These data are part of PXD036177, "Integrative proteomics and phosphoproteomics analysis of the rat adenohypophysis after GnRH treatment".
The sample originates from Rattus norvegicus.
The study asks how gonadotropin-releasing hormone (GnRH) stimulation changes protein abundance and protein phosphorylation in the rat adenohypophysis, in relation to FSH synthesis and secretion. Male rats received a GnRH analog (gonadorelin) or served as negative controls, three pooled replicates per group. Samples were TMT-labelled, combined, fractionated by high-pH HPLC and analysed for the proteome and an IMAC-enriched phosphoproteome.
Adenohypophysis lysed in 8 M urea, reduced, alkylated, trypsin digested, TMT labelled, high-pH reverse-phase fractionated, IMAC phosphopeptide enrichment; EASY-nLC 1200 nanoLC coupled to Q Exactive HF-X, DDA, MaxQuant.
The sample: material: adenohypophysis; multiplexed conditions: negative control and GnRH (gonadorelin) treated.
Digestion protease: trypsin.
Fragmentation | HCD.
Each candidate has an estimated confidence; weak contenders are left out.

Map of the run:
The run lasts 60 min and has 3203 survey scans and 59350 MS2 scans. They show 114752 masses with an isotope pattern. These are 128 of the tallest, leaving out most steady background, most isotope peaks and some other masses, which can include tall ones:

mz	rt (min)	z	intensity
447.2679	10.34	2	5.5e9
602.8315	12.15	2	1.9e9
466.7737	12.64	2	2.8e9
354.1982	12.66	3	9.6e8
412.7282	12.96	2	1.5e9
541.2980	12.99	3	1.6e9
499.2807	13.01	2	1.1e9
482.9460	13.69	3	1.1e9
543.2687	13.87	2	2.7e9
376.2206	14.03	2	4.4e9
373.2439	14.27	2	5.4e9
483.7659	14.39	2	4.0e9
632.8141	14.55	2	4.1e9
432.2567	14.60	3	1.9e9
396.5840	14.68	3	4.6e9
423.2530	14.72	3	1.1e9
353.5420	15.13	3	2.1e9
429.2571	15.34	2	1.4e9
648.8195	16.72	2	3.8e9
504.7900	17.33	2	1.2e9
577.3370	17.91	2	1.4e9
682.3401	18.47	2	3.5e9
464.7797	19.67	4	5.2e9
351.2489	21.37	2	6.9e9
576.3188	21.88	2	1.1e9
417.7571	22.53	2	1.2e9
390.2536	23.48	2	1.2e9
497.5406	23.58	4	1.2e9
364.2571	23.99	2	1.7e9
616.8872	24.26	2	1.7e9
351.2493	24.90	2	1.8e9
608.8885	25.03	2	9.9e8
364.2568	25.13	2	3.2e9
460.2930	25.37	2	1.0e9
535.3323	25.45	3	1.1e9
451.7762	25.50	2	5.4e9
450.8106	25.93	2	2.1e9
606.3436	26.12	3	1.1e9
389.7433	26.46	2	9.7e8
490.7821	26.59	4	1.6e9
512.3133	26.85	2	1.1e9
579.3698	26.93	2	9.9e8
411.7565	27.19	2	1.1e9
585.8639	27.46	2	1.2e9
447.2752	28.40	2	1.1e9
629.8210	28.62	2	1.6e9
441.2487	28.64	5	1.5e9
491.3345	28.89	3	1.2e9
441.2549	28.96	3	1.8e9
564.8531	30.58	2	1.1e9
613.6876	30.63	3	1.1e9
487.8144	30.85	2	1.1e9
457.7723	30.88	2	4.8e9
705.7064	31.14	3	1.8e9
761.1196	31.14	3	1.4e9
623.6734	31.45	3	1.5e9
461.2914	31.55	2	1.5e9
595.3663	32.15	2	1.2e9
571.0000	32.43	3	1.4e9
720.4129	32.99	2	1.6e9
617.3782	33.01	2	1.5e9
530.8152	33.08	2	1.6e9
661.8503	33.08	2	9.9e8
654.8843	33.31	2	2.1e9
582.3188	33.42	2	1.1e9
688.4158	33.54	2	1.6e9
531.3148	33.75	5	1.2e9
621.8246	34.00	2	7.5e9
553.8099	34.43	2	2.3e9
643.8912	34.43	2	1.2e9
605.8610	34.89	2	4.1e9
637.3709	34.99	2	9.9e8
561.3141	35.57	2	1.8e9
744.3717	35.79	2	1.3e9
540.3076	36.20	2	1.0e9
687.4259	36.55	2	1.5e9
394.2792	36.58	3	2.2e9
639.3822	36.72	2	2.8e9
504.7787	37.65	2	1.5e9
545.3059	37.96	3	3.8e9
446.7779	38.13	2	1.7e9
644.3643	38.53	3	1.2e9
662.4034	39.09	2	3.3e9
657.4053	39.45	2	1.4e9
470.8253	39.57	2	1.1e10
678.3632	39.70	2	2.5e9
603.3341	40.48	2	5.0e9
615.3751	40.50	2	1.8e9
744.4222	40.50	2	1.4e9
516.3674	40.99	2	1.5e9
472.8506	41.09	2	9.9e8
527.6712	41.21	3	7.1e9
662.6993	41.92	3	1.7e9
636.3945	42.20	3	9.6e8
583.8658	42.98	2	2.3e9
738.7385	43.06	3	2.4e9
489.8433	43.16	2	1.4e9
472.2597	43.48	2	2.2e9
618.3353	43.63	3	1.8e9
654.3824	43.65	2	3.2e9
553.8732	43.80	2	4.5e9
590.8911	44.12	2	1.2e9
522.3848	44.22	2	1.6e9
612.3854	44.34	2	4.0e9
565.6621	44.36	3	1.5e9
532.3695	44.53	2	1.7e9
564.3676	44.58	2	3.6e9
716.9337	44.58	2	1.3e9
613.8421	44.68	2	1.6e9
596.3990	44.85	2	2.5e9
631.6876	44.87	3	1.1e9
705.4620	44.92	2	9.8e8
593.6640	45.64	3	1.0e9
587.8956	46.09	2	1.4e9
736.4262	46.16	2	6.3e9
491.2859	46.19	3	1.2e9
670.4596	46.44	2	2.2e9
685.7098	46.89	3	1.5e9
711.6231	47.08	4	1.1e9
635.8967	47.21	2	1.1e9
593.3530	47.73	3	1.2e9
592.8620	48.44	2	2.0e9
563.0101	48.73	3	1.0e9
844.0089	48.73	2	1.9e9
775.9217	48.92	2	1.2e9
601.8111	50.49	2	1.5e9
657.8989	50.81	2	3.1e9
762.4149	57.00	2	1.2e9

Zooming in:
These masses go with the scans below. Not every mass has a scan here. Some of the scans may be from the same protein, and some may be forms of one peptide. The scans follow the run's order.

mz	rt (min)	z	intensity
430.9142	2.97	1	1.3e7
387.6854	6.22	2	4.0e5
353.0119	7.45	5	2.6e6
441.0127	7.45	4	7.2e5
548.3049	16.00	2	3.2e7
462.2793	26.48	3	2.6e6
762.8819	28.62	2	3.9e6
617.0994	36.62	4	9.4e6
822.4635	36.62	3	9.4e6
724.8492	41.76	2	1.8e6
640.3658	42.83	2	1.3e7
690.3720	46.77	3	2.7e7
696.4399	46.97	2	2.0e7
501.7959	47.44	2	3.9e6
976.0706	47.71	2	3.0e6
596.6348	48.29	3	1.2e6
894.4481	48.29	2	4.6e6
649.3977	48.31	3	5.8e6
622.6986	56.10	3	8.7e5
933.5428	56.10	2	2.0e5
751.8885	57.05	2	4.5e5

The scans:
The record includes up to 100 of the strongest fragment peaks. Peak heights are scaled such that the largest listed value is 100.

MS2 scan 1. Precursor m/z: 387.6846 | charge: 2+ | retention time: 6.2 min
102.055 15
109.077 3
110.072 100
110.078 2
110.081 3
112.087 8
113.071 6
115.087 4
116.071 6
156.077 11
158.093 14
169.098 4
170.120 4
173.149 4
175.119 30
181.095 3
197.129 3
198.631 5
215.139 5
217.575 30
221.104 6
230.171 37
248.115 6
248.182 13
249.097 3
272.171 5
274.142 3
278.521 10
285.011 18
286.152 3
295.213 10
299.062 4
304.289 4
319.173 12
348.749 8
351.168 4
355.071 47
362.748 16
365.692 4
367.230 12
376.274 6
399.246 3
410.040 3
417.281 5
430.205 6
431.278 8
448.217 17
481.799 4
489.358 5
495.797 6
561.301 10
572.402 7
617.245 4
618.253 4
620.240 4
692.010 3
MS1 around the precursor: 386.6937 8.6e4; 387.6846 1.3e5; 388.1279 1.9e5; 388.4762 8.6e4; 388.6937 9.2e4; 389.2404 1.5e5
Explained peaks: no ion series assigned
Candidates, best first: not identified

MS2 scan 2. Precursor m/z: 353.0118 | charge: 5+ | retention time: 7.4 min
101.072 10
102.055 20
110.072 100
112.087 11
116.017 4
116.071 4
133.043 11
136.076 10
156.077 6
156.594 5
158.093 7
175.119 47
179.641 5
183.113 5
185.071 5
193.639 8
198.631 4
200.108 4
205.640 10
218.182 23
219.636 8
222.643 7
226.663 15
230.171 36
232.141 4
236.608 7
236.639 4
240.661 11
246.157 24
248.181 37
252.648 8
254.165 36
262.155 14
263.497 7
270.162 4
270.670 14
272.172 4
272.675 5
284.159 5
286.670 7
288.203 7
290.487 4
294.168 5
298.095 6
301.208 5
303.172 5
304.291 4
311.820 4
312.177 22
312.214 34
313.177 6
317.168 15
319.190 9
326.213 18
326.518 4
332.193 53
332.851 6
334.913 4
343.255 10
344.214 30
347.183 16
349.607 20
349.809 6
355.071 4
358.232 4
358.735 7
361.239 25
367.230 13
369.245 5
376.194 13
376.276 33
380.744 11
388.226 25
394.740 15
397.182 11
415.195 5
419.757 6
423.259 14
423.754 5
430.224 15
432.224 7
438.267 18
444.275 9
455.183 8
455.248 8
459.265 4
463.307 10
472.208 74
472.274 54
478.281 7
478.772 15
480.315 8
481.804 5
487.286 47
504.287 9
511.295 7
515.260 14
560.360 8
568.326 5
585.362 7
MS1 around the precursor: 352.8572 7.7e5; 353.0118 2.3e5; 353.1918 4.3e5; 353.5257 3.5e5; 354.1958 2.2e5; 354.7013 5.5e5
Explained peaks: y1 +K[+229.1629] (376.276) | y2 +S (463.307) | y3 +P (560.360) | y4^2 +R (358.735) | y5^2 +E (423.259) | y6^2 +Q (487.286) | y10^3 (459.265) | b1^2 +[+229.1629]-R (193.639) | b4^2 +PPA (326.213) | b5^2 +H (394.740) | b5^3 (263.497) | y3-NH3^2 (272.172) | y6-H2O^2 (478.281) | y6-NH3^2 (478.772) | prec-NH3^5 (349.607) | immonium Q (101.072) | immonium E (102.055) | immonium H (110.072) | immonium R-NH3 (112.087) | whole tag (230.171) | prec-NH3^5 M+1 (349.809)
Candidates, best first:
1) [+229.1629]-RPPAHQERPSK[+229.1629] (99%)
Source protein: Coiled-coil and C2 domain-containing protein 1B (Cc2d1b, Q5FVK6)

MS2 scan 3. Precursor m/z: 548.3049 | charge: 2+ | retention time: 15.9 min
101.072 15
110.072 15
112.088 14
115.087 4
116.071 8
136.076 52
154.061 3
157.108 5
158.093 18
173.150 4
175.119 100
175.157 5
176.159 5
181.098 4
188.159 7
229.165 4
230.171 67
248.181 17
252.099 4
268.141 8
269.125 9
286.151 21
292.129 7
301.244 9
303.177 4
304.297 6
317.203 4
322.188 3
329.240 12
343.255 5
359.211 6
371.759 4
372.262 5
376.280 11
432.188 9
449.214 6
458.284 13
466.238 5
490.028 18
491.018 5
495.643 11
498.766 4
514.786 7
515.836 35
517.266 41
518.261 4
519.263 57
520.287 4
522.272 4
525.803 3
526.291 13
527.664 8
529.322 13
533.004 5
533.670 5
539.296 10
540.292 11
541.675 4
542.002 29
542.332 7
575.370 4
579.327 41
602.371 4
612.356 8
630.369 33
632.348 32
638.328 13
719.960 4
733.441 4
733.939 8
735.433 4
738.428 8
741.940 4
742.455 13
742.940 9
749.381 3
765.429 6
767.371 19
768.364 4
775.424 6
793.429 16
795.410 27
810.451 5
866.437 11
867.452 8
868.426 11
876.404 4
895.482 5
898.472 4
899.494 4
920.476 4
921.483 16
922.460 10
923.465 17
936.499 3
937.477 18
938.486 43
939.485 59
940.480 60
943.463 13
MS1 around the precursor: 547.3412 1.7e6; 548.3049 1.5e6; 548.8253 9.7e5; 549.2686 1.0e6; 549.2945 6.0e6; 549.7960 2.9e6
Explained peaks: y1 +R (175.119) | y2 +Q (303.177) | y3 +Y (466.238) | y5 +AT (638.328) | y6 +E (767.371) | b1 +[+229.1629]-V (329.240) | b2 +E (458.284) | b3 +A (529.322) | b4 +T (630.369) | b5 +Y (793.429) | b6 +Q (921.483) | y1-H2O (157.108) | y1-NH3 (158.093) | y2-NH3 (286.151) | y3-NH3 (449.214) | b4-H2O (612.356) | b5-H2O (775.424) | a1 (301.244) | a4 (602.371) | prec-H2O^2 (539.296) | immonium Q (101.072) | immonium R-NH3 (112.088) | immonium Y (136.076) | whole tag (230.171)
Candidates, best first:
1) [+229.1629]-VEATYQR (99%)
Source protein: UMP-CMP kinase 2, mitochondrial (Cmpk2, D3ZC63)

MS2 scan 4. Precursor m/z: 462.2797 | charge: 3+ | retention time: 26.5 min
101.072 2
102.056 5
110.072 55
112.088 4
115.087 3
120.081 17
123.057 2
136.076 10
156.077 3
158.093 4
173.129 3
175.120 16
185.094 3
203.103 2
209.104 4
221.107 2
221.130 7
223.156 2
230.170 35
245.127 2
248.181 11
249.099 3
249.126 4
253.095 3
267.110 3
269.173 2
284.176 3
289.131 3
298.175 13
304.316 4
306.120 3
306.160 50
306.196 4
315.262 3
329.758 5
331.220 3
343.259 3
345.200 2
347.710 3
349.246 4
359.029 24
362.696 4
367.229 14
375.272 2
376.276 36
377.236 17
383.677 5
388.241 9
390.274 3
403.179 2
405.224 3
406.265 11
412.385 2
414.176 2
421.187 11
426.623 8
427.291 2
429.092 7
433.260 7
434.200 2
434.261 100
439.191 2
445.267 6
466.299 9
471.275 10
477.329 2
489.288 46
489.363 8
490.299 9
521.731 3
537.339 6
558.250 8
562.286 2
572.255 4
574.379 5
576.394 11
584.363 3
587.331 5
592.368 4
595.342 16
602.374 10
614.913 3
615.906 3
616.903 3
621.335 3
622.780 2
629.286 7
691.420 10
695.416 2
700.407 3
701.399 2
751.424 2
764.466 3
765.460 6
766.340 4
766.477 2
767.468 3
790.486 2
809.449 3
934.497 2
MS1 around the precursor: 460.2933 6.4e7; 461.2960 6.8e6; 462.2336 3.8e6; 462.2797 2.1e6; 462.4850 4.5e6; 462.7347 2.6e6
Explained peaks: y1 +K[+229.1629] (376.276) | y2 +L (489.363) | y3 +S (576.394) | y4 +D (691.420) | y5 +V (790.486) | b1 +[+229.1629]-H (367.229) | b2 +V (466.299) | b3 +E (595.342) | b3^2 (298.175) | b4^2 +V (347.710) | b5 +D (809.449) | b5^2 (405.224) | immonium E (102.056) | immonium H (110.072) | whole tag (230.170)
Candidates, best first:
1) [+229.1629]-HVEVDSLK[+229.1629] (99%)
Source protein: Espin (Espn, Q63618)

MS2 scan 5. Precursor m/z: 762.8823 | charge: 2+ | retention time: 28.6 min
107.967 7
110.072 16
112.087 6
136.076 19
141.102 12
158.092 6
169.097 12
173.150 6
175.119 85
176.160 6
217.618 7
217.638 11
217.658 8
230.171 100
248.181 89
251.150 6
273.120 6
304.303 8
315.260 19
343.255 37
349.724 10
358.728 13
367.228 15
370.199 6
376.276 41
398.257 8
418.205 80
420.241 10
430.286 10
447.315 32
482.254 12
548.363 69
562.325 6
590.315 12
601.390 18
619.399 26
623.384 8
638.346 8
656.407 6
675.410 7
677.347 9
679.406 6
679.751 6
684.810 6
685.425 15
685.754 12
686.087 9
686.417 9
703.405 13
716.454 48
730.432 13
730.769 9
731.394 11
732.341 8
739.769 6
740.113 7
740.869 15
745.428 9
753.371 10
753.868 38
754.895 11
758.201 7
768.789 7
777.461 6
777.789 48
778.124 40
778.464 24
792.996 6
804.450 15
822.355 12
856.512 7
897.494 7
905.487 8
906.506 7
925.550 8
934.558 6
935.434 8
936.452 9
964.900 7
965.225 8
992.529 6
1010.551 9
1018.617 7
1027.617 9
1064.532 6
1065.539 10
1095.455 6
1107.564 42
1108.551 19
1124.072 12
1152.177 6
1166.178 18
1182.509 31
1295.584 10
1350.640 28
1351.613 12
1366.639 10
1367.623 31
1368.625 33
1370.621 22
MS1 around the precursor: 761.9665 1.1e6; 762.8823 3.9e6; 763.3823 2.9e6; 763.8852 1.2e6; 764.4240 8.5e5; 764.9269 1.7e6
Explained peaks: y1 +R (175.119) | y3 +QD (418.205) | y7 (822.355) | y8 +L (935.434) | y10 +SC[+57.0215] (1182.509) | b1 +[+229.1629]-L (343.255) | b2 +S (430.286) | b3 +C[+57.0215] (590.315) | b4 +L (703.405) | b5 +T (804.450) | b7 +TS (992.529) | b8 +D (1107.564) | b10 +QD (1350.640) | y1-NH3 (158.092) | y2-NH3 (273.120) | a1 (315.260) | a3 (562.325) | a4 (675.410) | prec-H2O^2 (753.868) | immonium R-NH3 (112.087) | whole tag (230.171)
Candidates, best first:
1) [+229.1629]-LSC[+57.0215]LTTSDQDR (99%)
Source protein: Mitochondrial antiviral-signaling protein (Mavs, Q66HG9)

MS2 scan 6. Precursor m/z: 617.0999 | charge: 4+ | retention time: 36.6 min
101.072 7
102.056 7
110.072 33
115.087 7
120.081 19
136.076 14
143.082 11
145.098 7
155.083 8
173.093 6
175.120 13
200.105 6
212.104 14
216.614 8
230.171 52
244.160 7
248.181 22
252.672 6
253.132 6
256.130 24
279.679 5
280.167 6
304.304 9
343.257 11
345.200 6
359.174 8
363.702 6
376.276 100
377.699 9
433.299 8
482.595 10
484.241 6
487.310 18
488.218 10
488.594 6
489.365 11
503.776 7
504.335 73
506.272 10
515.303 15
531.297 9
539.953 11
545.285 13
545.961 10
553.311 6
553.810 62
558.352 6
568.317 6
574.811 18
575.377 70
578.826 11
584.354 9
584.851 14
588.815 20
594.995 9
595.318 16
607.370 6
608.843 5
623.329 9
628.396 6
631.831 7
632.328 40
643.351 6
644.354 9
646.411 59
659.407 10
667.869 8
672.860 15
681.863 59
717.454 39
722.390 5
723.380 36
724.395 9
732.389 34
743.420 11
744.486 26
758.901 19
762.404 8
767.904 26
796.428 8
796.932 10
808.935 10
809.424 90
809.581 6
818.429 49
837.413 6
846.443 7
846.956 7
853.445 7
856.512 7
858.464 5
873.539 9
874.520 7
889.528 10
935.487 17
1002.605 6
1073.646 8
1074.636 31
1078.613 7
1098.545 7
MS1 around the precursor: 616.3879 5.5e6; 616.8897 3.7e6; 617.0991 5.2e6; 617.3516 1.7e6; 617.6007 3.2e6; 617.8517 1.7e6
Explained peaks: y1 +K[+229.1629] (376.276) | y2 +Q (504.335) | y2^2 (252.672) | y3 +A (575.377) | y4 +A (646.411) | y5 +A (717.454) | y8 +ATL (1002.605) | b5^2 (531.297) | b6^2 +D (588.815) | b7^2 +S (632.328) | b8^2 +V (681.863) | b9^2 +T (732.389) | b10^2 +A (767.904) | b11^2 +T (818.429) | y2-NH3 (487.310) | y2-NH3^2 (244.160) | y3-NH3 (558.352) | y3-NH3^2 (279.679) | y4-H2O (628.396) | b7-H2O^2 (623.329) | b8-H2O^2 (672.860) | b9-H2O^2 (723.380) | b10-H2O^2 (758.901) | b11-H2O^2 (809.424) | internal AA-CO (115.087) | internal AA (143.082) | internal TA-CO (145.098) | internal TA-H2O (155.083) | internal TA (173.093) | internal AQ (200.105) | immonium Q (101.072) | immonium E (102.056) | whole tag (230.171)
Candidates, best first:
1) [+229.1629]-K[+229.1629]DTEEDSVTATLAAAQK[+229.1629] (99%)
Source protein: Coiled-coil and C2 domain-containing protein 1B (Cc2d1b, Q5FVK6)

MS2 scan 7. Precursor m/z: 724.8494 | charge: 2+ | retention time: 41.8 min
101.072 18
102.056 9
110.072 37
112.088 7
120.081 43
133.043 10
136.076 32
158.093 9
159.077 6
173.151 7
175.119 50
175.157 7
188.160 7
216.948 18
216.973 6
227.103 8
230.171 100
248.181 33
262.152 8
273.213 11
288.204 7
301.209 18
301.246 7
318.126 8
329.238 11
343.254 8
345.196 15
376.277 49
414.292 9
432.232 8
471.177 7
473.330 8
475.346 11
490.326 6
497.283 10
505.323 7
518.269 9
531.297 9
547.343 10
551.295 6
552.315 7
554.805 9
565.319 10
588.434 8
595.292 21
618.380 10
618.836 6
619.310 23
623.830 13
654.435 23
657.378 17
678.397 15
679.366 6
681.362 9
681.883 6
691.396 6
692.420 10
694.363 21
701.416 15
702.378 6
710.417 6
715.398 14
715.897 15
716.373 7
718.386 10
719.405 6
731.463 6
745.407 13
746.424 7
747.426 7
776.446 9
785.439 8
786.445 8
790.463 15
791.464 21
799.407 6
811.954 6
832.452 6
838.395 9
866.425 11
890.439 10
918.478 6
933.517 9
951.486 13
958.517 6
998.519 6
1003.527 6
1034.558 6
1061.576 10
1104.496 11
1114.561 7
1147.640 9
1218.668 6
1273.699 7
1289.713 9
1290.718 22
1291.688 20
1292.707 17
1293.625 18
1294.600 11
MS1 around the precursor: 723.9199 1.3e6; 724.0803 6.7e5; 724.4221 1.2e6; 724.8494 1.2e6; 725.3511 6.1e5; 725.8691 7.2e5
Explained peaks: y1 +R (175.119) | y8 (1104.496) | b1 +[+229.1629]-D (345.196) | b2 +S (432.232) | b3 +V (531.297) | b5 +FC[+57.0215] (838.395) | b6 +L (951.486) | b7 +Y (1114.561) | y1-NH3 (158.093) | y2-NH3 (318.126) | immonium R-NH3 (112.088) | immonium F (120.081) | immonium C(cam) (133.043) | immonium Y (136.076) | whole tag (230.171)
Candidates, best first:
1) [+229.1629]-DSVFC[+57.0215]LYC[+57.0215]R (99%)
Source protein: RCG23367 (Zmym5, A6KHA6)

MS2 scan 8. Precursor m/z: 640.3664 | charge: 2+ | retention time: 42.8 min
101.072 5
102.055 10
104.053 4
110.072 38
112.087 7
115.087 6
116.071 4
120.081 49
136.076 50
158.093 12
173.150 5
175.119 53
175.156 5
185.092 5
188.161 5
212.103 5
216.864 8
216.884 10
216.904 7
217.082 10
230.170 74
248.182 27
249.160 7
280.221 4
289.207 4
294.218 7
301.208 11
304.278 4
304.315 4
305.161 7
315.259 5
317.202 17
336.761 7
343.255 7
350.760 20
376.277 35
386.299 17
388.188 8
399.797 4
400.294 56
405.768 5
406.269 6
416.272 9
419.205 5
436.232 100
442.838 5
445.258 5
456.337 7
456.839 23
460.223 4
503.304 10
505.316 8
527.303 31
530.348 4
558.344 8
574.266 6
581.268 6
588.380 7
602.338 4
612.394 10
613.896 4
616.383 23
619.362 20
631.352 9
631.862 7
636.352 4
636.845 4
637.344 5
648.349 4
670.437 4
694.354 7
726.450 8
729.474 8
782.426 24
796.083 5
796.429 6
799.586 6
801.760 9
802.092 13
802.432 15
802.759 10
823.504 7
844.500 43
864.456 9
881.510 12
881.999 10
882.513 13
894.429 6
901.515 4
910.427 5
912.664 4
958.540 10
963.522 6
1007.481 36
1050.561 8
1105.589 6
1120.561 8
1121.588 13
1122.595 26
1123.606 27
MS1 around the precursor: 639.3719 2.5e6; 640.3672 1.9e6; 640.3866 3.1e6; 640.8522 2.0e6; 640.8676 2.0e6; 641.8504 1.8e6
Explained peaks: y1 +R (175.119) | y4 +GGF (436.232) | y8 (864.456) | y9 +V (963.522) | b1 +[+229.1629]-S (317.202) | b2 +V (416.272) | b3 +S (503.304) | b4 +L (616.383) | b5 +L (729.474) | b6 +D (844.500) | b7 +G (901.515) | b8 +G (958.540) | b9 +F (1105.589) | y1-NH3 (158.093) | y2-NH3 (305.161) | y4-NH3 (419.205) | a1 (289.207) | prec-H2O^2 (631.352) | prec-NH3^2 (631.862) | immonium R-NH3 (112.087) | immonium F (120.081) | whole tag (230.170)
Candidates, best first:
1) [+229.1629]-SVSLLDGGFR (99%)
Source protein: 3-mercaptopyruvate sulfurtransferase (Mpst, P97532)

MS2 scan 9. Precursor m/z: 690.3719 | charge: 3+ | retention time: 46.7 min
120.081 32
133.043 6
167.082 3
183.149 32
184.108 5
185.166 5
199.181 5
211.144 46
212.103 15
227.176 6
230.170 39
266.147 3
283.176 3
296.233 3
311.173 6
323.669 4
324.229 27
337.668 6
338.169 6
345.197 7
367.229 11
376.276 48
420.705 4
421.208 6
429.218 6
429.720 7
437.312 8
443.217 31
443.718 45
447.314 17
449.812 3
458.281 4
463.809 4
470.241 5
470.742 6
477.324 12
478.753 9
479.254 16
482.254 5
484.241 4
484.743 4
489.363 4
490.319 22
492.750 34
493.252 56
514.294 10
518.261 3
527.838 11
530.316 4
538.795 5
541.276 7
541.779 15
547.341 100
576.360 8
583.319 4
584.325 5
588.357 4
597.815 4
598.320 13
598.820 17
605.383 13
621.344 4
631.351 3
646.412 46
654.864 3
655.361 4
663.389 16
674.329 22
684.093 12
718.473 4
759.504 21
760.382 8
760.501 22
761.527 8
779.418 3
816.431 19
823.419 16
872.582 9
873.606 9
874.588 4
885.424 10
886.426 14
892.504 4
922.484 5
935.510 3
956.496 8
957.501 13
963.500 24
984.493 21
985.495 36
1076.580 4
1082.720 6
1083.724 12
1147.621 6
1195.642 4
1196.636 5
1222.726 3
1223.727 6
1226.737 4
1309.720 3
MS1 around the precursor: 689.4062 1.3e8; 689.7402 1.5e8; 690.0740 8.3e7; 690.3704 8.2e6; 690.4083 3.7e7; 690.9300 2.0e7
Explained peaks: y1 +K[+229.1629] (376.276) | y2 +A (447.314) | y3 +E (576.360) | y4 +S (663.389) | y5 +C[+57.0215] (823.419) | y6 +V (922.484) | b6 (816.431) | b7 +F (963.500) | b8 +L (1076.580) | b9 +A (1147.621) | a7 (935.510) | immonium F (120.081) | immonium C(cam) (133.043) | whole tag (230.170)
Candidates, best first:
1) [+229.1629]-ALTEDGFLAVC[+57.0215]SEAK[+229.1629] (99%)
Source protein: Asparagine synthetase [glutamine-hydrolyzing] (Asns, P49088)

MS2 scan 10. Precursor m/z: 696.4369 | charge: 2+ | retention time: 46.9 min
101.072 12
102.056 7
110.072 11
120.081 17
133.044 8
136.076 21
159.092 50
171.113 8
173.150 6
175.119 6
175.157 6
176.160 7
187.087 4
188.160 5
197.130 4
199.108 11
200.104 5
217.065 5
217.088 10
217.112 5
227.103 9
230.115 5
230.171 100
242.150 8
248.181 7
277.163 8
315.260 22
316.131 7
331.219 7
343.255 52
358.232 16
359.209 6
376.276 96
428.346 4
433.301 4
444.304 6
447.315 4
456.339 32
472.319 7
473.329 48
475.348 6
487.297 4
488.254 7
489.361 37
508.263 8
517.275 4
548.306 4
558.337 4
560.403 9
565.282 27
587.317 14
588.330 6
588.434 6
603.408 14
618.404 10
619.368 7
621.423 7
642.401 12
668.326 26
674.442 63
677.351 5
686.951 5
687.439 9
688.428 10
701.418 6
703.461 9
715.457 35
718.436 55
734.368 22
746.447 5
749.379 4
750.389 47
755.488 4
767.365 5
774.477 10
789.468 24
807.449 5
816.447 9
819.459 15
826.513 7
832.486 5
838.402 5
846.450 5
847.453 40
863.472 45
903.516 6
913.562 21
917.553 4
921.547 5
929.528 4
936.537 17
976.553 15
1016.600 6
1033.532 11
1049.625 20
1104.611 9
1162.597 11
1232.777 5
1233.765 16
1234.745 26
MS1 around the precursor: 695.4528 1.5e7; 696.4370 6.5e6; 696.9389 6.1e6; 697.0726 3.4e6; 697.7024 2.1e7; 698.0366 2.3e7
Explained peaks: y1 +K[+229.1629] (376.276) | y2 +I (489.361) | y3 +A (560.403) | y4 +N (674.442) | y5 +N[+0.9840] (789.468) | y6 +F (936.537) | y7 +L (1049.625) | b1 +[+229.1629]-I (343.255) | b2 +L (456.339) | b3 +F (603.408) | b4 +N[+0.9840] (718.436) | b5 +N (832.486) | b6 +A (903.516) | b7 +I (1016.600) | a1 (315.260) | a2 (428.346) | prec-H2O^2 (687.439) | immonium F (120.081) | whole tag (230.171)
Candidates, best first:
1) [+229.1629]-ILFN[+0.9840]NAIK[+229.1629] (99%)
Source protein: Asparagine synthetase [glutamine-hydrolyzing] (Asns, P49088)

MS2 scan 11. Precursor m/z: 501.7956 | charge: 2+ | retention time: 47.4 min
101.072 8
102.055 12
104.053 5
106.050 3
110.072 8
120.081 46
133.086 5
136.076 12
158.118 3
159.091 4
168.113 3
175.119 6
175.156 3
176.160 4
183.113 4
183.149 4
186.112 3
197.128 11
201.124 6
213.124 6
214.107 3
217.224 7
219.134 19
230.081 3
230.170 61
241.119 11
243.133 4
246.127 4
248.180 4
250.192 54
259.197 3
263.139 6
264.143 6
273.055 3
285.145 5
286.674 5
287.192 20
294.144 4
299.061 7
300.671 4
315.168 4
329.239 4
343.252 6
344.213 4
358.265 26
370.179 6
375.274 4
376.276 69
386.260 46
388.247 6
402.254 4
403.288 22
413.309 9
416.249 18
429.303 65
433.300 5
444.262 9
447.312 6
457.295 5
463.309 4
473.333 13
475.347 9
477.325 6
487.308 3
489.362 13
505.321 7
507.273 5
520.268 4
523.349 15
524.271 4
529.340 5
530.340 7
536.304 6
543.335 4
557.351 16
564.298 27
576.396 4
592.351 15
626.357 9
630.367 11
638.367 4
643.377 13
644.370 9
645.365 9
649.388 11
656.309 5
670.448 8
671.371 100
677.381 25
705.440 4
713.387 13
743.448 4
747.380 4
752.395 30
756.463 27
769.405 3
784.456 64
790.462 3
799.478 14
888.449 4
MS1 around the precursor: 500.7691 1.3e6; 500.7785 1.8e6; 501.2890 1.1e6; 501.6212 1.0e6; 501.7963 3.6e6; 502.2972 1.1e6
Explained peaks: y1 +S (106.050) | y2 +I (219.134) | b1 +[+229.1629]-W (416.249) | b4 +SPA (671.371) | b5 +I (784.456) | y2-H2O (201.124) | a4 (643.377) | a5 (756.463) | immonium W (159.091) | whole tag (230.170)
Candidates, best first:
1) [+229.1629]-WSPAIIS (25%)
Source protein: Cyclin Y (Ccny, A0A8I5ZU57), if the peptide is right

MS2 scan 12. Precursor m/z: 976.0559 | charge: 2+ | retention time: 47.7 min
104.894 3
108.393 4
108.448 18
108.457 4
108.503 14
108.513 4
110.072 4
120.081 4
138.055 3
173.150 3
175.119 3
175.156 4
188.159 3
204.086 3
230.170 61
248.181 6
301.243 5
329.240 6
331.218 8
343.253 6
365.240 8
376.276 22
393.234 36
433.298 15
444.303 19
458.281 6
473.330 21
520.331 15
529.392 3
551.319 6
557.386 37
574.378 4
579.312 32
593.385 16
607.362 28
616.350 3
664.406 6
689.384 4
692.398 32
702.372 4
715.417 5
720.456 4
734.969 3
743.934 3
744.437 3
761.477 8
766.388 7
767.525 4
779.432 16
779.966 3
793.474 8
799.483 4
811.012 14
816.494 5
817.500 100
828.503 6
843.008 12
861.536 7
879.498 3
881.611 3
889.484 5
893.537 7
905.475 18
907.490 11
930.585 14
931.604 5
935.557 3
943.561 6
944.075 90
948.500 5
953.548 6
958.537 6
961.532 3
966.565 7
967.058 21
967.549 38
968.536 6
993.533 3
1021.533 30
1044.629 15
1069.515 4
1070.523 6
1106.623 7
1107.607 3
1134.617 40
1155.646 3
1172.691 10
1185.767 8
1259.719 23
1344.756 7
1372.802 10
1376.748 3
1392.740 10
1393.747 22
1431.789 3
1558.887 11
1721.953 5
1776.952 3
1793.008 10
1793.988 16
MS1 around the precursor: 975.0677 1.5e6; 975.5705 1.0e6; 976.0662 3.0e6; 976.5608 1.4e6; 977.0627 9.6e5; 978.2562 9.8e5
Explained peaks: y1 +K[+229.1629] (376.276) | y2 +G (433.298) | y3 +S (520.331) | y4 +S (607.362) | y6 +PI (817.500) | y7 +L (930.585) | y8 +N (1044.629) | y9 +Q (1172.691) | y10 +S (1259.719) | y11 +L (1372.802) | y12 +W (1558.887) | b1 +[+229.1629]-Y (393.234) | b2 +W (579.312) | b3 +L (692.398) | b4 +S (779.432) | b5 +Q (907.490) | b6 +N (1021.533) | b7 +L (1134.617) | b9 +PI (1344.756) | b10 +S (1431.789) | y6-H2O (799.483) | b5-H2O (889.484) | a1 (365.240) | a2 (551.319) | a3 (664.406) | a5 (879.498) | a6 (993.533) | a7 (1106.623) | prec-H2O^2 (967.058) | prec-NH3^2 (967.549) | whole tag (230.170)
Candidates, best first:
1) [+229.1629]-YWLSQNLPISSGK[+229.1629] (99%)
Source protein: 3-mercaptopyruvate sulfurtransferase (Mpst, P97532)

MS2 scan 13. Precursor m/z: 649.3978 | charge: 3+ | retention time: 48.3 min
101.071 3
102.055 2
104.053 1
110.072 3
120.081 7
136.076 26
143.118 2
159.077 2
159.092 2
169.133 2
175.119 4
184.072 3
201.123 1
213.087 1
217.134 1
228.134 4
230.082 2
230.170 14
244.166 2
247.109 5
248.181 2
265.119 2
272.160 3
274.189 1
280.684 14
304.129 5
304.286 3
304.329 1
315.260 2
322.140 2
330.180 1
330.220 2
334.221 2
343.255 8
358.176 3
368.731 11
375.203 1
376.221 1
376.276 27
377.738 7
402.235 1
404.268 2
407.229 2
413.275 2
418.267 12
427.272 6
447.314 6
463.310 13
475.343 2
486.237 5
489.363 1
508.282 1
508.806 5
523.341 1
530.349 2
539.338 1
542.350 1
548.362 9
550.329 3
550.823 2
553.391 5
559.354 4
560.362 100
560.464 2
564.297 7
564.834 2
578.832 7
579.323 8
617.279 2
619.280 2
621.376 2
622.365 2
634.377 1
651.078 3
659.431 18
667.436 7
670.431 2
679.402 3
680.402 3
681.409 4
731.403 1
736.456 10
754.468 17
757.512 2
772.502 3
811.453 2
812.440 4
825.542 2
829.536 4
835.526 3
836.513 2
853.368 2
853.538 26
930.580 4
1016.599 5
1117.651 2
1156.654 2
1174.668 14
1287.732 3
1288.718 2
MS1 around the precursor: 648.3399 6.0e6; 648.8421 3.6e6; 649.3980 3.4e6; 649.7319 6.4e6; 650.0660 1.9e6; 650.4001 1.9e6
Explained peaks: y1 +K[+229.1629] (376.276) | y2 +S (463.310) | y3 +P (560.362) | y3^2 (280.684) | y4 +V (659.431) | y4^2 (330.220) | y6 +GI (829.536) | y7 +T (930.580) | b1 +[+229.1629]-L (343.255) | b3 +PI (553.391) | b4 +N (667.436) | b5 +S (754.468) | b6 +V (853.538) | b7 +Y (1016.599) | b8 +T (1117.651) | b9 +G (1174.668) | y3-H2O (542.350) | b5-H2O (736.456) | b6-H2O (835.526) | b6-NH3 (836.513) | b9-H2O (1156.654) | a1 (315.260) | a6 (825.542) | internal TG (159.077) | internal IN (228.134) | internal YT-H2O (247.109) | internal YT (265.119) | internal TGI (272.160) | internal YTG-H2O (304.129) | internal YTG (322.140) | immonium Y (136.076) | whole tag (230.170)
Candidates, best first:
1) [+229.1629]-LPINSVYTGIVPSK[+229.1629] (99%)
Source protein: Mitochondrial antiviral-signaling protein (Mavs, Q66HG9)

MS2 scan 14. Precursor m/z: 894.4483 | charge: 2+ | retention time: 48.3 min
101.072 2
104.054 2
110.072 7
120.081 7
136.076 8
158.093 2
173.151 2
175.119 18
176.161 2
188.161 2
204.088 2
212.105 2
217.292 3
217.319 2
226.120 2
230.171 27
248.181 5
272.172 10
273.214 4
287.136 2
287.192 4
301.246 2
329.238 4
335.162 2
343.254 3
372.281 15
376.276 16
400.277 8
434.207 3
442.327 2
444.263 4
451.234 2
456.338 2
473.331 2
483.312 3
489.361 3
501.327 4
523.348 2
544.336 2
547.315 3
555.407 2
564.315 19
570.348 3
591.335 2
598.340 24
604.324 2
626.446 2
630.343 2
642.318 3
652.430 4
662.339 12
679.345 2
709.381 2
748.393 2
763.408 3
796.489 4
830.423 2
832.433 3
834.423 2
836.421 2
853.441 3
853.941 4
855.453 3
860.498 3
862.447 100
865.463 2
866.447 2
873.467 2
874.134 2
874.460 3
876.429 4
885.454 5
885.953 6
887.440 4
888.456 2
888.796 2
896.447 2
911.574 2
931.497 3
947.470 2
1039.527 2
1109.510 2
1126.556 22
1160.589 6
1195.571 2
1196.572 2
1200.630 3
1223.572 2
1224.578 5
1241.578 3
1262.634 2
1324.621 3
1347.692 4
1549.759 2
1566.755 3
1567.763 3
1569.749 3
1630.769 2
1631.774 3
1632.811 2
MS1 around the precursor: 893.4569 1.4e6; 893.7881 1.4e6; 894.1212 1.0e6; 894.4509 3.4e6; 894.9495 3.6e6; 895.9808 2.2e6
Explained peaks: y1 +R (175.119) | y3 +FE (451.234) | y4 +I (564.315) | y5 +D (679.345) | y8 +FVN (1039.527) | y9 +S (1126.556) | y10 +N[+0.9840] (1241.578) | b1 +[+229.1629]-G (287.192) | b2 +I (400.277) | b3 +M[+15.9949] (547.315) | b4 +N[+0.9840] (662.339) | b6 +SF (896.447) | b9 +VND (1224.578) | y1-NH3 (158.093) | y2-NH3 (287.136) | y3-NH3 (434.207) | y10-H2O (1223.572) | y11-CH4SO (1324.621) | b3-CH4SO (483.312) | b4-CH4SO (598.340) | b9-CH4SO (1160.589) | a2 (372.281) | prec-CH4SO^2 (862.447) | immonium M (104.054) | immonium F (120.081) | whole tag (230.171)
Candidates, best first:
1) [+229.1629]-GIM[+15.9949]N[+0.9840]SFVNDIFER (99%)
Source protein: Core Histone H2A/H2B/H3 domain-containing protein (A0ABK0LRD2)

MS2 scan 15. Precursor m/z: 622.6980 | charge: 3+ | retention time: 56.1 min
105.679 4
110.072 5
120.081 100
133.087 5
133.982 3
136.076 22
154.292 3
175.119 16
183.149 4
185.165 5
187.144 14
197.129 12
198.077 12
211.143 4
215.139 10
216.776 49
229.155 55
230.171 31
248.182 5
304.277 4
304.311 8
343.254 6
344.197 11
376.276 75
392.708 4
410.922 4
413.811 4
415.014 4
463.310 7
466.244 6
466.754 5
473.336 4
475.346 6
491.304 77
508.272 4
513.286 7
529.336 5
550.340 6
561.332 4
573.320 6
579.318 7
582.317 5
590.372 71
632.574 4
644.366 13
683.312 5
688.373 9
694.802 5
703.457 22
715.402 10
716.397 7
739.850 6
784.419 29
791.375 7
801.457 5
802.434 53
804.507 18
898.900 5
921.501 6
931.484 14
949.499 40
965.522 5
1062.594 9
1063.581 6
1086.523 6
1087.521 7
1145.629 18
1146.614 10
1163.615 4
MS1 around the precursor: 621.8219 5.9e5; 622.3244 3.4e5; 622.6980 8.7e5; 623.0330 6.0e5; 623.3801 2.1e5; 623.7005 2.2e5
Explained peaks: y1 +K[+229.1629] (376.276) | y2 +D (491.304) | y3 +V (590.372) | y4 +L (703.457) | y5 +T (804.507) | b1 +[+229.1629]-I (343.254) | b2 +W (529.336) | b3 +D (644.366) | b4 +A (715.402) | b5 +S (802.434) | b6 +F (949.499) | b7 +L (1062.594) | b5-H2O (784.419) | b6-H2O (931.484) | b8-H2O (1145.629) | a6 (921.501) | internal LT-CO (187.144) | internal LT-H2O (197.129) | internal LT (215.139) | immonium F (120.081) | whole tag (230.171)
Candidates, best first:
1) [+229.1629]-IWDASFLTLVDK[+229.1629] (99%)
Source protein: NEDD1 gamma-tubulin ring complex targeting factor (Nedd1, A0ABK0L1L0)

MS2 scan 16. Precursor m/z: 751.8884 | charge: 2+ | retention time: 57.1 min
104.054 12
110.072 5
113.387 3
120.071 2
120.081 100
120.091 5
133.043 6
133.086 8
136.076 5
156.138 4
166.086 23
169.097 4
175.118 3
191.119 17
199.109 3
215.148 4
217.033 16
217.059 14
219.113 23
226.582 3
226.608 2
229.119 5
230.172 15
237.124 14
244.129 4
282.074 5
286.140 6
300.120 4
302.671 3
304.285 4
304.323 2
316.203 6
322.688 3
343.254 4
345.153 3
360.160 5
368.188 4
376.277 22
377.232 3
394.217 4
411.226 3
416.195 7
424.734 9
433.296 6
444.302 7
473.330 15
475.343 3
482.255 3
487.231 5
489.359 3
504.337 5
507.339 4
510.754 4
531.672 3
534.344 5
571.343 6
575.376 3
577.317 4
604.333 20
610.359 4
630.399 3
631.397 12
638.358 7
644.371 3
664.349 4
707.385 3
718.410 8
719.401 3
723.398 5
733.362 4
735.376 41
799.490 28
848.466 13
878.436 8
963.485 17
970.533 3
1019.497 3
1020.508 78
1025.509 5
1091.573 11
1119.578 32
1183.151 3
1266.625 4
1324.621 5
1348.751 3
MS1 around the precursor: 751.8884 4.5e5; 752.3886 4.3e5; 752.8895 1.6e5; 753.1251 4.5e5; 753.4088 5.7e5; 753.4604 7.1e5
Explained peaks: y1 +F (166.086) | y2 +A (237.124) | b2 +[+229.1629]-TI (444.302) | b3 +C[+57.0215] (604.333) | b4 +M (735.376) | b5 +L (848.466) | b6 +D (963.485) | b7 +G (1020.508) | b8 +V (1119.578) | y2-H2O (219.113) | a8 (1091.573) | internal LD (229.119) | internal LDG (286.140) | internal MLD (360.160) | immonium M (104.054) | immonium F (120.081) | immonium C(cam) (133.043) | whole tag (230.172)
Candidates, best first:
1) [+229.1629]-TIC[+57.0215]MLDGVFAF (99%)
Source protein: Asparagine synthetase [glutamine-hydrolyzing] (Asns, P49088)

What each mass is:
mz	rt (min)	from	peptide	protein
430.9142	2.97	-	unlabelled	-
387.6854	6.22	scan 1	unlabelled	-
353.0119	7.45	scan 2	[+229.1629]-RPPAHQERPSK[+229.1629]	Cc2d1b
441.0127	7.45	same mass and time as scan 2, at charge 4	[+229.1629]-RPPAHQERPSK[+229.1629]	Cc2d1b
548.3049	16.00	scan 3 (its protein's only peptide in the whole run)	[+229.1629]-VEATYQR	Cmpk2 (rests on one peptide)
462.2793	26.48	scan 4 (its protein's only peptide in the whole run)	[+229.1629]-HVEVDSLK[+229.1629]	Espn (rests on one peptide)
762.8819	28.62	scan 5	[+229.1629]-LSC[+57.0215]LTTSDQDR	Mavs
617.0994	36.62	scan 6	[+229.1629]-K[+229.1629]DTEEDSVTATLAAAQK[+229.1629]	Cc2d1b
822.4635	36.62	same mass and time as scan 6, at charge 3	[+229.1629]-K[+229.1629]DTEEDSVTATLAAAQK[+229.1629]	Cc2d1b
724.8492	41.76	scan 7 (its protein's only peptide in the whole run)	[+229.1629]-DSVFC[+57.0215]LYC[+57.0215]R	Zmym5 (rests on one peptide)
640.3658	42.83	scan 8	[+229.1629]-SVSLLDGGFR	Mpst
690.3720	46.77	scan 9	[+229.1629]-ALTEDGFLAVC[+57.0215]SEAK[+229.1629]	Asns
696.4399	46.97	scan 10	[+229.1629]-ILFN[+0.9840]NAIK[+229.1629]	Asns
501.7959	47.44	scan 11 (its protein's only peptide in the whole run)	[+229.1629]-WSPAIIS (only a guess)	Ccny, if the peptide is right (rests on one peptide)
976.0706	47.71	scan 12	[+229.1629]-YWLSQNLPISSGK[+229.1629]	Mpst
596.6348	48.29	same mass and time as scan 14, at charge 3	[+229.1629]-GIM[+15.9949]N[+0.9840]SFVNDIFER	Core Histone H2A/H2B/H3 domain-containing protein (A0ABK0LRD2)
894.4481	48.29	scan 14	[+229.1629]-GIM[+15.9949]N[+0.9840]SFVNDIFER	Core Histone H2A/H2B/H3 domain-containing protein (A0ABK0LRD2)
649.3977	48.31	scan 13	[+229.1629]-LPINSVYTGIVPSK[+229.1629]	Mavs
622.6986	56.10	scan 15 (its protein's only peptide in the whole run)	[+229.1629]-IWDASFLTLVDK[+229.1629]	Nedd1 (rests on one peptide)
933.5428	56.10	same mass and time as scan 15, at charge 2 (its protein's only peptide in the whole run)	[+229.1629]-IWDASFLTLVDK[+229.1629]	Nedd1 (rests on one peptide)
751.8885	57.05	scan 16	[+229.1629]-TIC[+57.0215]MLDGVFAF	Asns

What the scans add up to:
- Scans 2 and 6: 2 peptides of Coiled-coil and C2 domain-containing protein 1B (Cc2d1b, Q5FVK6). These scans cover residues 231-241 and 455-471 of its 850 residues.
- Scans 5 and 13: 2 peptides of Mitochondrial antiviral-signaling protein (Mavs, Q66HG9). These scans cover residues 31-41 and 329-342 of its 507 residues.
- Scans 8 and 12: 2 peptides of 3-mercaptopyruvate sulfurtransferase (Mpst, P97532). These scans cover residues 124-146 of its 297 residues.
- Scans 9, 10 and 16: 3 peptides of Asparagine synthetase [glutamine-hydrolyzing] (Asns, P49088). These scans cover residues 113-123, 148-162 and 237-244 of its 561 residues.